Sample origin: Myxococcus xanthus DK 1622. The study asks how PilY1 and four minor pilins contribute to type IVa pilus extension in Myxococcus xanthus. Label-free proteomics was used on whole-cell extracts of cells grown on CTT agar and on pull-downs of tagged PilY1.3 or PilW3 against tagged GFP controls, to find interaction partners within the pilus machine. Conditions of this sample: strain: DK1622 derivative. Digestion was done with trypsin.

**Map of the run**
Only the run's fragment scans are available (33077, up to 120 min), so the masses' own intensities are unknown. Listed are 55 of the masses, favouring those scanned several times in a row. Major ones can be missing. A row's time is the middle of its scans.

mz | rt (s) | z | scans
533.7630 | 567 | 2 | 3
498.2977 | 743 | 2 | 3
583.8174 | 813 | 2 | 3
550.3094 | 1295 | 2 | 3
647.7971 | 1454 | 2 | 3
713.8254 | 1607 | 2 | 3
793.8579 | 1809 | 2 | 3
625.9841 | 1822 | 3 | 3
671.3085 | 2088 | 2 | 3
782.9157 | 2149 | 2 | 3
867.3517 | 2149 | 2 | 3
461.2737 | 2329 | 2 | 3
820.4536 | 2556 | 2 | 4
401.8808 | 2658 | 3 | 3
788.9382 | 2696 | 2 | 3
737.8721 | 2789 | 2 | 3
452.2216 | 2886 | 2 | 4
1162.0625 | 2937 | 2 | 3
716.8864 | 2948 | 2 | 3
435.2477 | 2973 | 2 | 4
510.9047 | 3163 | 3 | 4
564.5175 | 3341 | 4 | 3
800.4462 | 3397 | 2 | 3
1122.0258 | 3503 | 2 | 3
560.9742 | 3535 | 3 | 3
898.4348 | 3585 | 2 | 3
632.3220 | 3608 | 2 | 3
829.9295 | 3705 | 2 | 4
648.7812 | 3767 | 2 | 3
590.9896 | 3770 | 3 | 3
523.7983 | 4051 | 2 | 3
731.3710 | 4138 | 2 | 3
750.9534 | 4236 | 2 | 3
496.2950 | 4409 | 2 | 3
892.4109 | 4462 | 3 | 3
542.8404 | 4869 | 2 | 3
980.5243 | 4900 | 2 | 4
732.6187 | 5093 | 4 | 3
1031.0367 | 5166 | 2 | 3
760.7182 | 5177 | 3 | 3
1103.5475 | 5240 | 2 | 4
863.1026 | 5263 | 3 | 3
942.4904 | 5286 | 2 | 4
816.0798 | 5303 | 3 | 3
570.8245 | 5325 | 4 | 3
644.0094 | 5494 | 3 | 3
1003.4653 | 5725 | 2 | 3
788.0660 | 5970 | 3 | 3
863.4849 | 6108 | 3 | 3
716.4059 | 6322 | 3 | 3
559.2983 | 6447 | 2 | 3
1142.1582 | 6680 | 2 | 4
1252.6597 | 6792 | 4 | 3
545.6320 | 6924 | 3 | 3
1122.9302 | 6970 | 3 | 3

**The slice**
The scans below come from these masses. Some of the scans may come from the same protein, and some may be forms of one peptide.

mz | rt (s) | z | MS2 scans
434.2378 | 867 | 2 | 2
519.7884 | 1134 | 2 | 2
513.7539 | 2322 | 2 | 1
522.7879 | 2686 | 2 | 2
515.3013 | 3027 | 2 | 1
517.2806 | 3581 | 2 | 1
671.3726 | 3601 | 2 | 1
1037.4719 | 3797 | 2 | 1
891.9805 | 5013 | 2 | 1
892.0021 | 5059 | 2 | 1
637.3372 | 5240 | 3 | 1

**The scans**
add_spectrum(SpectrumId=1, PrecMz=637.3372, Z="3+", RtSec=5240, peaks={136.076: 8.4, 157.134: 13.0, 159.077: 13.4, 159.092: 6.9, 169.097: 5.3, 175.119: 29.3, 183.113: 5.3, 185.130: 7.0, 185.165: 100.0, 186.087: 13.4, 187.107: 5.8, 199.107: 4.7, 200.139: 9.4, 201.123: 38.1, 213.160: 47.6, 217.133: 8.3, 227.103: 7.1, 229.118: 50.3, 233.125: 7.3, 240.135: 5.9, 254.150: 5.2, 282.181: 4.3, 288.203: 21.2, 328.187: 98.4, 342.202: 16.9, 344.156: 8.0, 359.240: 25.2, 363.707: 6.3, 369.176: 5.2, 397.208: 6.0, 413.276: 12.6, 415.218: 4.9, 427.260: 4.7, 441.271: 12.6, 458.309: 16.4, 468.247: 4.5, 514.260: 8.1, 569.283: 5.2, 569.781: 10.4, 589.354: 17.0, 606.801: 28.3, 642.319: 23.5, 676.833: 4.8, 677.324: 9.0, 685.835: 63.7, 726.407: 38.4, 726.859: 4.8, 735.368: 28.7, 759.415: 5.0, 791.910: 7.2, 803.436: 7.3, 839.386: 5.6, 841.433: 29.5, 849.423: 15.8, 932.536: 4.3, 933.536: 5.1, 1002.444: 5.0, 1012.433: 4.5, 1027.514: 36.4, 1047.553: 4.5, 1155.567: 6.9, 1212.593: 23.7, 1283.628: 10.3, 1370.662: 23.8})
Sequences that fit:
* VLDLVSAGQWDHMVALR [99%]
Source protein: ATP-dependent 6-phosphofructokinase (pfkA, Q1D577)
Ions assigned: y1 175.119; y2 288.203; y3 359.240; y4 458.309; y5 589.354; y6 726.407; y6²⁺ 363.707; y7 841.433; y8 1027.514; y8²⁺ 514.260; y9 1155.567; y10 1212.593; y10²⁺ 606.801; y11 1283.628; y11²⁺ 642.319; y12 1370.662; y12²⁺ 685.835; y13²⁺ 735.368; y14²⁺ 791.910; y15²⁺ 849.423; b2 213.160; b3 328.187; b4 441.271; y9-H2O²⁺ 569.283; y9-NH3²⁺ 569.781; y12-H2O²⁺ 676.833; y12-NH3²⁺ 677.324; a2 185.165; a4 413.276; internal AL-CO 157.134; internal SA 159.077; internal VS-H2O 169.097; internal AL 185.130; internal GQ 186.087; internal VS 187.107; internal LD-CO 201.123; internal LD 229.118; internal LDL 342.202; internal SAGQ 344.156; internal DLVS 415.218; imm. W 159.092

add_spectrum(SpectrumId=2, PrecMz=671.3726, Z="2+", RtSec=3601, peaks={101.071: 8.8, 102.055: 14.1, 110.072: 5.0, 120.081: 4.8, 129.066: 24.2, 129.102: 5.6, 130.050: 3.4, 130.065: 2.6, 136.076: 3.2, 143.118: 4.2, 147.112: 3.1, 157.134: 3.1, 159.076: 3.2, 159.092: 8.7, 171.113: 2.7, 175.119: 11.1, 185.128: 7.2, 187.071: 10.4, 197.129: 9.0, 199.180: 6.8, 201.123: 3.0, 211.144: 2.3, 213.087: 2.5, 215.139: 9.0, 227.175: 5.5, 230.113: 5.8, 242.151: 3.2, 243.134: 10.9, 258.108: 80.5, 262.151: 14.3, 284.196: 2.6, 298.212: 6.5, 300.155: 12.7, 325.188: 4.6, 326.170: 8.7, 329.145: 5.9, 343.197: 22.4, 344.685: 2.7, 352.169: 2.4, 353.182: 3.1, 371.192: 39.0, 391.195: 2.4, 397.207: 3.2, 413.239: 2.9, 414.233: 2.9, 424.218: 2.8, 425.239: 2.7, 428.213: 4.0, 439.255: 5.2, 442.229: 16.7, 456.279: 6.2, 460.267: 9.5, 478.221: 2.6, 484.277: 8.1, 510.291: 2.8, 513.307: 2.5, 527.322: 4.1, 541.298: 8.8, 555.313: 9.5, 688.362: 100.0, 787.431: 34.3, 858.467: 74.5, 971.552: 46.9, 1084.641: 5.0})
Sequences that fit:
* AGEIIAVPLSESR [99%]
Source protein: ATP-dependent 6-phosphofructokinase (pfkA, Q1D577)
Ions assigned: y1 175.119; y2 262.151; y3 391.195; y4 478.221; y6 688.362; y6²⁺ 344.685; y7 787.431; y8 858.467; y9 971.552; y10 1084.641; b2 129.066; b3 258.108; b4 371.192; b5 484.277; b6 555.313; b4-H2O 353.182; a2 101.071; a3 230.113; a4 343.197; a5 456.279; a6 527.322; internal AV-CO 143.118; internal IA-CO 157.134; internal GE-CO 159.076; internal AV 171.113; internal IA 185.128; internal GE 187.071; internal VP 197.129; internal II-CO 199.180; internal LS 201.123; internal PL 211.144; internal EI-CO 215.139; internal II 227.175; internal EI 243.134; internal IAV 284.196; internal IIA 298.212; internal GEI 300.155; internal GEII 413.239; imm. E 102.055

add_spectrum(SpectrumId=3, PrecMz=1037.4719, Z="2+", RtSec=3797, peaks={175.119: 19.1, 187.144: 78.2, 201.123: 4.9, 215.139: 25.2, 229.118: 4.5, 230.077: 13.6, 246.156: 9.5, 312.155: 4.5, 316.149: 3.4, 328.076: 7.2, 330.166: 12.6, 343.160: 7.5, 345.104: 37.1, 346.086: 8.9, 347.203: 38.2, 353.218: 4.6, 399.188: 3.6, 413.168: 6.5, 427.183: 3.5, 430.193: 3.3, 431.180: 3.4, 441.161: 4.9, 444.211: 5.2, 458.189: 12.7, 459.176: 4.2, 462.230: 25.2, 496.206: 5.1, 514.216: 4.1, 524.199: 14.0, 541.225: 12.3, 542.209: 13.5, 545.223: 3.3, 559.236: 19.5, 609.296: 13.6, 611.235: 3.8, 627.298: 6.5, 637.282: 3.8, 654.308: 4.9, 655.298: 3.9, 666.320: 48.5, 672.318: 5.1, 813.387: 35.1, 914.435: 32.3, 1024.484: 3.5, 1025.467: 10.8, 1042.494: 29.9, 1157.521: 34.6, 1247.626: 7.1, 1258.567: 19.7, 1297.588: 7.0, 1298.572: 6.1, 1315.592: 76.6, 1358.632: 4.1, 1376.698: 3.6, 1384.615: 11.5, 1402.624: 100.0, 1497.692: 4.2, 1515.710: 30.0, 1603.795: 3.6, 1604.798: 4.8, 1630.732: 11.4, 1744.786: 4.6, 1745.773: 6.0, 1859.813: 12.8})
Sequences that fit:
* TIDNDLSGTDQTFGFDTAR [99%]
Source protein: ATP-dependent 6-phosphofructokinase (pfkA, Q1D577)
Ions assigned: y1 175.119; y2 246.156; y3 347.203; y4 462.230; y5 609.296; y6 666.320; y7 813.387; y8 914.435; y9 1042.494; y10 1157.521; y11 1258.567; y12 1315.592; y13 1402.624; y14 1515.710; y15 1630.732; y16 1744.786; y17 1859.813; b2 215.139; b3 330.166; b4 444.211; b5 559.236; b6 672.318; y9-H2O 1024.484; y9-NH3 1025.467; y12-H2O 1297.588; y12-NH3 1298.572; y13-H2O 1384.615; y14-H2O 1497.692; b3-H2O 312.155; b4-NH3 427.183; b5-H2O 541.225; b5-NH3 542.209; b6-H2O 654.308; b6-NH3 655.298; a2 187.144; internal LS 201.123; internal ID 229.118; internal DN 230.077; internal DLS 316.149; internal IDN 343.160; internal DND 345.104; internal NDLS 430.193; internal IDND 458.189

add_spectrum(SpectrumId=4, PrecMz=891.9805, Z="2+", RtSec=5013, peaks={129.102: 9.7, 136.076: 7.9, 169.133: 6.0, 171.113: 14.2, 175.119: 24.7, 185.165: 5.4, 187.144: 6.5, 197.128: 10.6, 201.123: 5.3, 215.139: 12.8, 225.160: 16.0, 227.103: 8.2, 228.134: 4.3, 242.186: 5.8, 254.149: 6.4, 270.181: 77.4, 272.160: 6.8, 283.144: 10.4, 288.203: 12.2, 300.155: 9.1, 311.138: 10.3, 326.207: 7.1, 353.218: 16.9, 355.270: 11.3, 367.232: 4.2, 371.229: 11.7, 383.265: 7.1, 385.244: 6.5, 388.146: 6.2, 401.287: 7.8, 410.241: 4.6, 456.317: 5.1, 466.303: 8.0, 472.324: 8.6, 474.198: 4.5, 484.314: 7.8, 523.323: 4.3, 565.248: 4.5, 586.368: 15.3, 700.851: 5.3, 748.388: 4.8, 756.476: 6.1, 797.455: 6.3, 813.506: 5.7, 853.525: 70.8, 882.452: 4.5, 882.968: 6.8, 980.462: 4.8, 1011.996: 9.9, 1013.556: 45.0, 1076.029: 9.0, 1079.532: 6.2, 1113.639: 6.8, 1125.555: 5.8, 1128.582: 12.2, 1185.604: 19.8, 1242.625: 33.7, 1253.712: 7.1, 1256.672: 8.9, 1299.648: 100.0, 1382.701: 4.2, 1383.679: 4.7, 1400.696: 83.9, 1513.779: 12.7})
Sequences that fit:
* LGVLTGGGDC(+57.02)PGLNALIR [99%]
Source protein: ATP-dependent 6-phosphofructokinase (pfkA, Q1D577)
Ions assigned: y1 175.119; y2 288.203; y3 401.287; y4 472.324; y5 586.368; y7 756.476; y8 853.525; y9 1013.556; y10 1128.582; y11 1185.604; y12 1242.625; y13 1299.648; y14 1400.696; y14²⁺ 700.851; y15 1513.779; b2 171.113; b3 270.181; b4 383.265; b5 484.314; y14-NH3 1383.679; y15-H2O²⁺ 748.388; b5-H2O 466.303; b6-H2O 523.323; a3 242.186; a4 355.270; a5 456.317; precursor-H2O²⁺ 882.968; internal LT-CO 187.144; internal LT-H2O 197.128; internal LT 215.139; internal LN 228.134; internal LTG-H2O 254.149; internal LTG 272.160; internal GVLT 371.229

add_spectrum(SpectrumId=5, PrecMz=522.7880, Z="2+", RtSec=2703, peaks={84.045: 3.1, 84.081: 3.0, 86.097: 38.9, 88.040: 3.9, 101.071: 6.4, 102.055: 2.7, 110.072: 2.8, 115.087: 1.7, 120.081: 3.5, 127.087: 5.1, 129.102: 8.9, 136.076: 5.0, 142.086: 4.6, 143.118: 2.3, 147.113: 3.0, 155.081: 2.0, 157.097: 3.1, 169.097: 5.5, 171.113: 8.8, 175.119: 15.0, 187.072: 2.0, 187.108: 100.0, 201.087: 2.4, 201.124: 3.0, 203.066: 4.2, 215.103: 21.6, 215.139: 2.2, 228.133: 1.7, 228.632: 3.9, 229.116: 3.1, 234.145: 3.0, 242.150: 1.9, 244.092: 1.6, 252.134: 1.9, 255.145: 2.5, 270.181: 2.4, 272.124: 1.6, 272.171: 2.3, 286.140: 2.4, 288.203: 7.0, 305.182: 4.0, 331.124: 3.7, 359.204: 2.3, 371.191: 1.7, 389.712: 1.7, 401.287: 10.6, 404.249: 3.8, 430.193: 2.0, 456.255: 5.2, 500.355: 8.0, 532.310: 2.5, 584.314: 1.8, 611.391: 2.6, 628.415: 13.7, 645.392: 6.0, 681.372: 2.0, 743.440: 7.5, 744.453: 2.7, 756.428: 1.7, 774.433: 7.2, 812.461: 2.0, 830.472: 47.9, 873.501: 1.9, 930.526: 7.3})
Sequences that fit:
* DVSDQVLLR [99%]
Source protein: ATP-dependent 6-phosphofructokinase (pfkA, Q1D577)
Ions assigned: y1 175.119; y2 288.203; y3 401.287; y4 500.355; y5 628.415; y6 743.440; y7 830.472; b2 215.103; y5-NH3 611.391; y7-H2O 812.461; a1 88.040; a2 187.108; internal SD 203.066; internal QV 228.133; internal DQ 244.092; internal SDQ 331.124; internal VSDQ 430.193; imm. Q-NH3 84.045; imm. L/I 86.097; imm. Q 101.071
Likely co-fragmented peptide: LGVELQVASK [z=2] - y1 147.113; b2 171.113; y2 234.145; b3 270.181; y3 305.182; y4 404.249; y5 532.310; y6 645.392; y7 774.433; y8 873.501; y9 930.526

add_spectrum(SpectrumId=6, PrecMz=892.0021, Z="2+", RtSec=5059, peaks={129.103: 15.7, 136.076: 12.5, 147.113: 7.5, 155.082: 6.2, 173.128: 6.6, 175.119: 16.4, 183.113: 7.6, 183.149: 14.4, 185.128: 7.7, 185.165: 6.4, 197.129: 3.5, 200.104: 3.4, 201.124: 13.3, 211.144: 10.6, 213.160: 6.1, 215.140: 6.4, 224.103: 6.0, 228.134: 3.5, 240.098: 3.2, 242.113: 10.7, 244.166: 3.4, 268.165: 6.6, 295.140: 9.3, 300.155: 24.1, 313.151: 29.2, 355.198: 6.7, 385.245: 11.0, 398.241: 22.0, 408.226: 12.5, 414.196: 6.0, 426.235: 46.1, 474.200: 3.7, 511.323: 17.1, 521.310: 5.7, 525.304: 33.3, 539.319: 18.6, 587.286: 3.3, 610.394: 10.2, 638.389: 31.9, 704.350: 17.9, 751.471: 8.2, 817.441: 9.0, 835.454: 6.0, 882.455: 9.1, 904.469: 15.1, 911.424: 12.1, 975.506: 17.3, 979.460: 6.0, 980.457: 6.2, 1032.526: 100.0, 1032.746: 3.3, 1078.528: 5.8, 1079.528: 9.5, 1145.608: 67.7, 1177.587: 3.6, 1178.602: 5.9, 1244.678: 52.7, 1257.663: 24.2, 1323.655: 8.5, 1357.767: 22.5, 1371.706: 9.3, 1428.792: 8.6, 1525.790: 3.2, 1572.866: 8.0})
Sequences that fit:
* LPGSAIVIGASIGGLC(+57.02)AAR [99%]
Source protein: FAD-binding domain protein (MXAN_4302, Q1D4E6)
Ions assigned: y1 175.119; y7 704.350; y8 817.441; y9 904.469; y10 975.506; y11 1032.526; y12 1145.608; y13 1244.678; y14 1357.767; y15 1428.792; y17 1572.866; y18²⁺ 835.454; b2 211.144; b3 268.165; b4 355.198; b5 426.235; b6 539.319; b7 638.389; b8 751.471; b5-H2O 408.226; b6-H2O 521.310; a2 183.149; a5 398.241; a6 511.323; a7 610.394; internal PG 155.082; internal SI-CO 173.128; internal SI-H2O 183.113; internal AI 185.128; internal IV-CO 185.165; internal SI 201.124; internal IV 213.160; internal PGS-H2O 224.103; internal IGG 228.134; internal PGS 242.113; internal PGSA 313.151; internal PGSAIV 525.304

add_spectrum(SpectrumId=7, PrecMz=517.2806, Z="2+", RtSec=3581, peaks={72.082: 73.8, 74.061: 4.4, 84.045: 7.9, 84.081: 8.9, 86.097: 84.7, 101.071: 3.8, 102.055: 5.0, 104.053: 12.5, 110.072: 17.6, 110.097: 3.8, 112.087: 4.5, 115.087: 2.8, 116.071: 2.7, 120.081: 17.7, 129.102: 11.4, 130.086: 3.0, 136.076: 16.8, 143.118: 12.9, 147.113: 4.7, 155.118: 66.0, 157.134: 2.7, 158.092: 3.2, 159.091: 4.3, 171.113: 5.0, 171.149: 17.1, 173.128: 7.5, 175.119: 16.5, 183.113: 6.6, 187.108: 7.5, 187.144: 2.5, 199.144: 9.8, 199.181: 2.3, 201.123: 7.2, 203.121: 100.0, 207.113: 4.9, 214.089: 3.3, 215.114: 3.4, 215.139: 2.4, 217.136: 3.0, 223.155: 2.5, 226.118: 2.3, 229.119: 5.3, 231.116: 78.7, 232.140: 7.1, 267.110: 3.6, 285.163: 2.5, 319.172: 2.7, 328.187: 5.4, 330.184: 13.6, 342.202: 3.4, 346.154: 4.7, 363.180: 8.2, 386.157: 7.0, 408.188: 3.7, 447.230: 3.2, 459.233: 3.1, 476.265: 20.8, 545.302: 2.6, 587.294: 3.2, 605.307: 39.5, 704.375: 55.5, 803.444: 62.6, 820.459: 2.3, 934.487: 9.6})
Sequences that fit:
* VMVVEIMGR [99%]
Source protein: ATP-dependent 6-phosphofructokinase (pfkA, Q1D577)
Ions assigned: y1 175.119; y2 232.140; y3 363.180; y4 476.265; y5 605.307; y6 704.375; y7 803.444; y8 934.487; b2 231.116; b3 330.184; y1-NH3 158.092; y2-NH3 215.114; y3-NH3 346.154; y5-H2O 587.294; a2 203.121; internal VV-CO 171.149; internal VV 199.144; internal VE-CO 201.123; internal VE 229.119; internal VVE 328.187; internal VEI 342.202; imm. V 72.082; imm. E-H2O 84.045; imm. L/I 86.097; imm. E 102.055; imm. M 104.053; imm. R-NH3 112.087

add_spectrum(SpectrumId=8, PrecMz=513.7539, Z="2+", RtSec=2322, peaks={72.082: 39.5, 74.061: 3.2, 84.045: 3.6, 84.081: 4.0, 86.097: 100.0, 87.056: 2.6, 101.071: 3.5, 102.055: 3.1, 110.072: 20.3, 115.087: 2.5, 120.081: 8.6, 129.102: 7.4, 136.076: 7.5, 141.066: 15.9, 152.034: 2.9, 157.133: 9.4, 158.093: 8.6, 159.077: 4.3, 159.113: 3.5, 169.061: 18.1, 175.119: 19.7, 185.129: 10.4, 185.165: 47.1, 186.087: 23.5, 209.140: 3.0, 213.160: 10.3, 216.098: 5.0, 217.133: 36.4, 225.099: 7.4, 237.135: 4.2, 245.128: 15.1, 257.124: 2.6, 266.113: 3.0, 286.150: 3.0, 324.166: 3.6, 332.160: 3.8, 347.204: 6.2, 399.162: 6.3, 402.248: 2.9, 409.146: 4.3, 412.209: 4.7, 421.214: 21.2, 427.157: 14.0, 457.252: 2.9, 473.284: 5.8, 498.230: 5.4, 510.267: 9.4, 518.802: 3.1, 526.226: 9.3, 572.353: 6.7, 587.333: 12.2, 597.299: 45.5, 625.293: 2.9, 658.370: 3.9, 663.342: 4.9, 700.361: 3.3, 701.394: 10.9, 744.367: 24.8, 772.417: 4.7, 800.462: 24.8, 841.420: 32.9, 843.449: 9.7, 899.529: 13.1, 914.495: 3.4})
Sequences that fit:
* ANPFSYATR [99%]
Source protein: ATP-dependent 6-phosphofructokinase (pfkA, Q1D577)
Ions assigned: y1 175.119; y3 347.204; y4 510.267; y5 597.299; y6 744.367; y7 841.420; y7²⁺ 421.214; b2 186.087; y7-H2O²⁺ 412.209; b2-NH3 169.061; b3-NH3 266.113; a2 158.093; internal PFS 332.160; imm. T 74.061; imm. N 87.056; imm. F 120.081; imm. Y 136.076
Likely co-fragmented peptide: LVSDSHVVEVAVQR [z=3] - b2 213.160; y3 402.248; y4 473.284; y5 572.353; y6 701.394; y7 800.462; y8 899.529

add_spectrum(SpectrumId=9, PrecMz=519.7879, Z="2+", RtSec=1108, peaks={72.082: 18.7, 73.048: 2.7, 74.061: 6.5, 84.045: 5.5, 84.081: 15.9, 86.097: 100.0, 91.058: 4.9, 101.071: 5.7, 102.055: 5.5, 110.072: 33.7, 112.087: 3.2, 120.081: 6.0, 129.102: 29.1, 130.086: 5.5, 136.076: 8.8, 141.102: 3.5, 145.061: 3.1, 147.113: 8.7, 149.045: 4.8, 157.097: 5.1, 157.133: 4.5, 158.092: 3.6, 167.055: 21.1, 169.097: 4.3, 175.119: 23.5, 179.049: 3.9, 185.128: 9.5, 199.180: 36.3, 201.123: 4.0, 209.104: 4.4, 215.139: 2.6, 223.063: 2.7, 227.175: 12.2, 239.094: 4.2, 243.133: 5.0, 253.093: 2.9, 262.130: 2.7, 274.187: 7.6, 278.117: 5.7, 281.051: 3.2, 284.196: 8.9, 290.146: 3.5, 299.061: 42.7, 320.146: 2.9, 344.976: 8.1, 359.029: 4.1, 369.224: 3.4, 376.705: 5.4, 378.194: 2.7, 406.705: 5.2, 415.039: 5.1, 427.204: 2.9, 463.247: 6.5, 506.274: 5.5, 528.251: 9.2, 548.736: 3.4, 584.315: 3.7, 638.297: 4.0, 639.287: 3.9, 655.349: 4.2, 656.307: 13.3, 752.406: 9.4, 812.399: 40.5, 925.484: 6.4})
Sequences that fit:
* ILGVQTHDR [99%]
Source protein: FAD-binding domain protein (MXAN_4302, Q1D4E6)
Ions assigned: y1 175.119; y2 290.146; y3 427.204; y4 528.251; y5 656.307; y6²⁺ 378.194; y7 812.399; y7²⁺ 406.705; y8 925.484; y8²⁺ 463.247; b2 227.175; b3 284.196; y1-NH3 158.092; y5-H2O 638.297; y5-NH3 639.287; y5-NH3²⁺ 320.146; a2 199.180; internal GV-CO 129.102; internal GV 157.097; internal HD 253.093; imm. V 72.082; imm. T 74.061; imm. Q-NH3 84.045; imm. L/I 86.097; imm. Q 101.071; imm. H 110.072; imm. R-NH3 112.087

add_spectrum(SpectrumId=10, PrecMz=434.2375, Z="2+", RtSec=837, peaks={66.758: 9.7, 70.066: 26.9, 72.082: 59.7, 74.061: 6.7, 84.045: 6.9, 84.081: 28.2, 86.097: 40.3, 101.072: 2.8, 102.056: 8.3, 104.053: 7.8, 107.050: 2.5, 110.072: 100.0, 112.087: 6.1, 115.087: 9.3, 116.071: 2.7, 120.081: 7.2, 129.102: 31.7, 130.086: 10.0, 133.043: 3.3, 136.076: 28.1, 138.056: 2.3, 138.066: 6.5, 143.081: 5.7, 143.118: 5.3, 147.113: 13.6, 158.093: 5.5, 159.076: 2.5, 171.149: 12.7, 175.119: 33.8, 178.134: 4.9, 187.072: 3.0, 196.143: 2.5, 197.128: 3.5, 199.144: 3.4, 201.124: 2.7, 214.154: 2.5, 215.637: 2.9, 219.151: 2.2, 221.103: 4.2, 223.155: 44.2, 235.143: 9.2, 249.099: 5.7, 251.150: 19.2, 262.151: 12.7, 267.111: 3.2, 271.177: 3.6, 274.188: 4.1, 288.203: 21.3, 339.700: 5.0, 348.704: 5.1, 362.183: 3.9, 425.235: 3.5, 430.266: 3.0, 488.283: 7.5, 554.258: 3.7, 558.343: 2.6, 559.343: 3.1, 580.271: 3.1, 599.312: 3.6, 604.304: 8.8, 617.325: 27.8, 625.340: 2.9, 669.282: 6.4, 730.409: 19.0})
Sequences that fit:
* HIEAEIR [99%]
Source protein: ATP-dependent 6-phosphofructokinase (pfkA, Q1D577)
Ions assigned: y1 175.119; y2 288.203; y4 488.283; y5 617.325; y6 730.409; b2 251.150; b5 580.271; y1-NH3 158.093; y2-NH3 271.177; y5-H2O 599.312; b3-H2O 362.183; a2 223.155; precursor-H2O²⁺ 425.235; imm. E-H2O 84.045; imm. L/I 86.097; imm. E 102.056; imm. H 110.072; imm. R-NH3 112.087

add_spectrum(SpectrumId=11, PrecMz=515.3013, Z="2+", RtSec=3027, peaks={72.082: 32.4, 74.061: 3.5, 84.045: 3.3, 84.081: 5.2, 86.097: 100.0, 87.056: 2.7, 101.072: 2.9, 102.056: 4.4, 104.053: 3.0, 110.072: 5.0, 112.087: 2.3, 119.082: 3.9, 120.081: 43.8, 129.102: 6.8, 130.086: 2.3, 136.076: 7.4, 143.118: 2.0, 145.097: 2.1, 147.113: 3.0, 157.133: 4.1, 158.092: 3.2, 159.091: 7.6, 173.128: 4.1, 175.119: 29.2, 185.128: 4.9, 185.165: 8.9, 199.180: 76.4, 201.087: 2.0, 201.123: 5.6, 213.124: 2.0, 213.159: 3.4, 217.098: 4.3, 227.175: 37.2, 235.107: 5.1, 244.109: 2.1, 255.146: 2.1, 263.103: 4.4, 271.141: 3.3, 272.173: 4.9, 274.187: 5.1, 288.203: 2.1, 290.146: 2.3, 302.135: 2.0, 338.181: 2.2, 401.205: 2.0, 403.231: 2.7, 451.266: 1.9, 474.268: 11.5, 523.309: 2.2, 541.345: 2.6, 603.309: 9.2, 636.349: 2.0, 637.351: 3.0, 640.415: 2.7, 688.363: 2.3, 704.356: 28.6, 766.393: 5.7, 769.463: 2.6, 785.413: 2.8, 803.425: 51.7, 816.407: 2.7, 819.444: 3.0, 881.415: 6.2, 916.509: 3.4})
Sequences that fit:
* LIVTEALDR [99%]
Source protein: ATP-dependent 6-phosphofructokinase (pfkA, Q1D577)
Ions assigned: y1 175.119; y2 290.146; y3 403.231; y4 474.268; y5 603.309; y6 704.356; y7 803.425; y8 916.509; b2 227.175; y1-NH3 158.092; y7-H2O 785.413; a2 199.180; internal AL-CO 157.133; internal VT-CO 173.128; internal AL 185.128; internal IV-CO 185.165; internal EA 201.087; internal VT 201.123; internal IV 213.159; internal TEA 302.135; internal VTEA 401.205; imm. V 72.082; imm. T 74.061; imm. E-H2O 84.045; imm. L/I 86.097; imm. E 102.056; imm. R-NH3 112.087

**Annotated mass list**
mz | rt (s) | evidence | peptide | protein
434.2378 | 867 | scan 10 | HIEAEIR | pfkA
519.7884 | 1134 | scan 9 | ILGVQTHDR | FAD-binding domain protein (Q1D4E6)
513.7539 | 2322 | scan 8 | ANPFSYATR | pfkA
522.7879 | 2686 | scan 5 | DVSDQVLLR | pfkA
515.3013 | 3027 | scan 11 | LIVTEALDR | pfkA
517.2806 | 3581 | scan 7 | VMVVEIMGR | pfkA
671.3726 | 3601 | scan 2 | AGEIIAVPLSESR | pfkA
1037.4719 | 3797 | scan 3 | TIDNDLSGTDQTFGFDTAR | pfkA
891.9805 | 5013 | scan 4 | LGVLTGGGDC(+57.02)PGLNALIR | pfkA
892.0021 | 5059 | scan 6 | LPGSAIVIGASIGGLC(+57.02)AAR | FAD-binding domain protein (Q1D4E6)
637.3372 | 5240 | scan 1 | VLDLVSAGQWDHMVALR | pfkA

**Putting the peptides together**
- Scans 1, 2, 3, 4, 5, 7, 8, 10 and 11: 9 peptides of ATP-dependent 6-phosphofructokinase (pfkA, Q1D577). These scans cover residues 3-20, 75-83, 92-100, 137-164, 175-183, 274-280 and 308-337 of its 361 residues.
- Scans 6 and 9: 2 peptides of FAD-binding domain protein (MXAN_4302, Q1D4E6). These scans cover residues 4-22 and 149-157 of its 847 residues.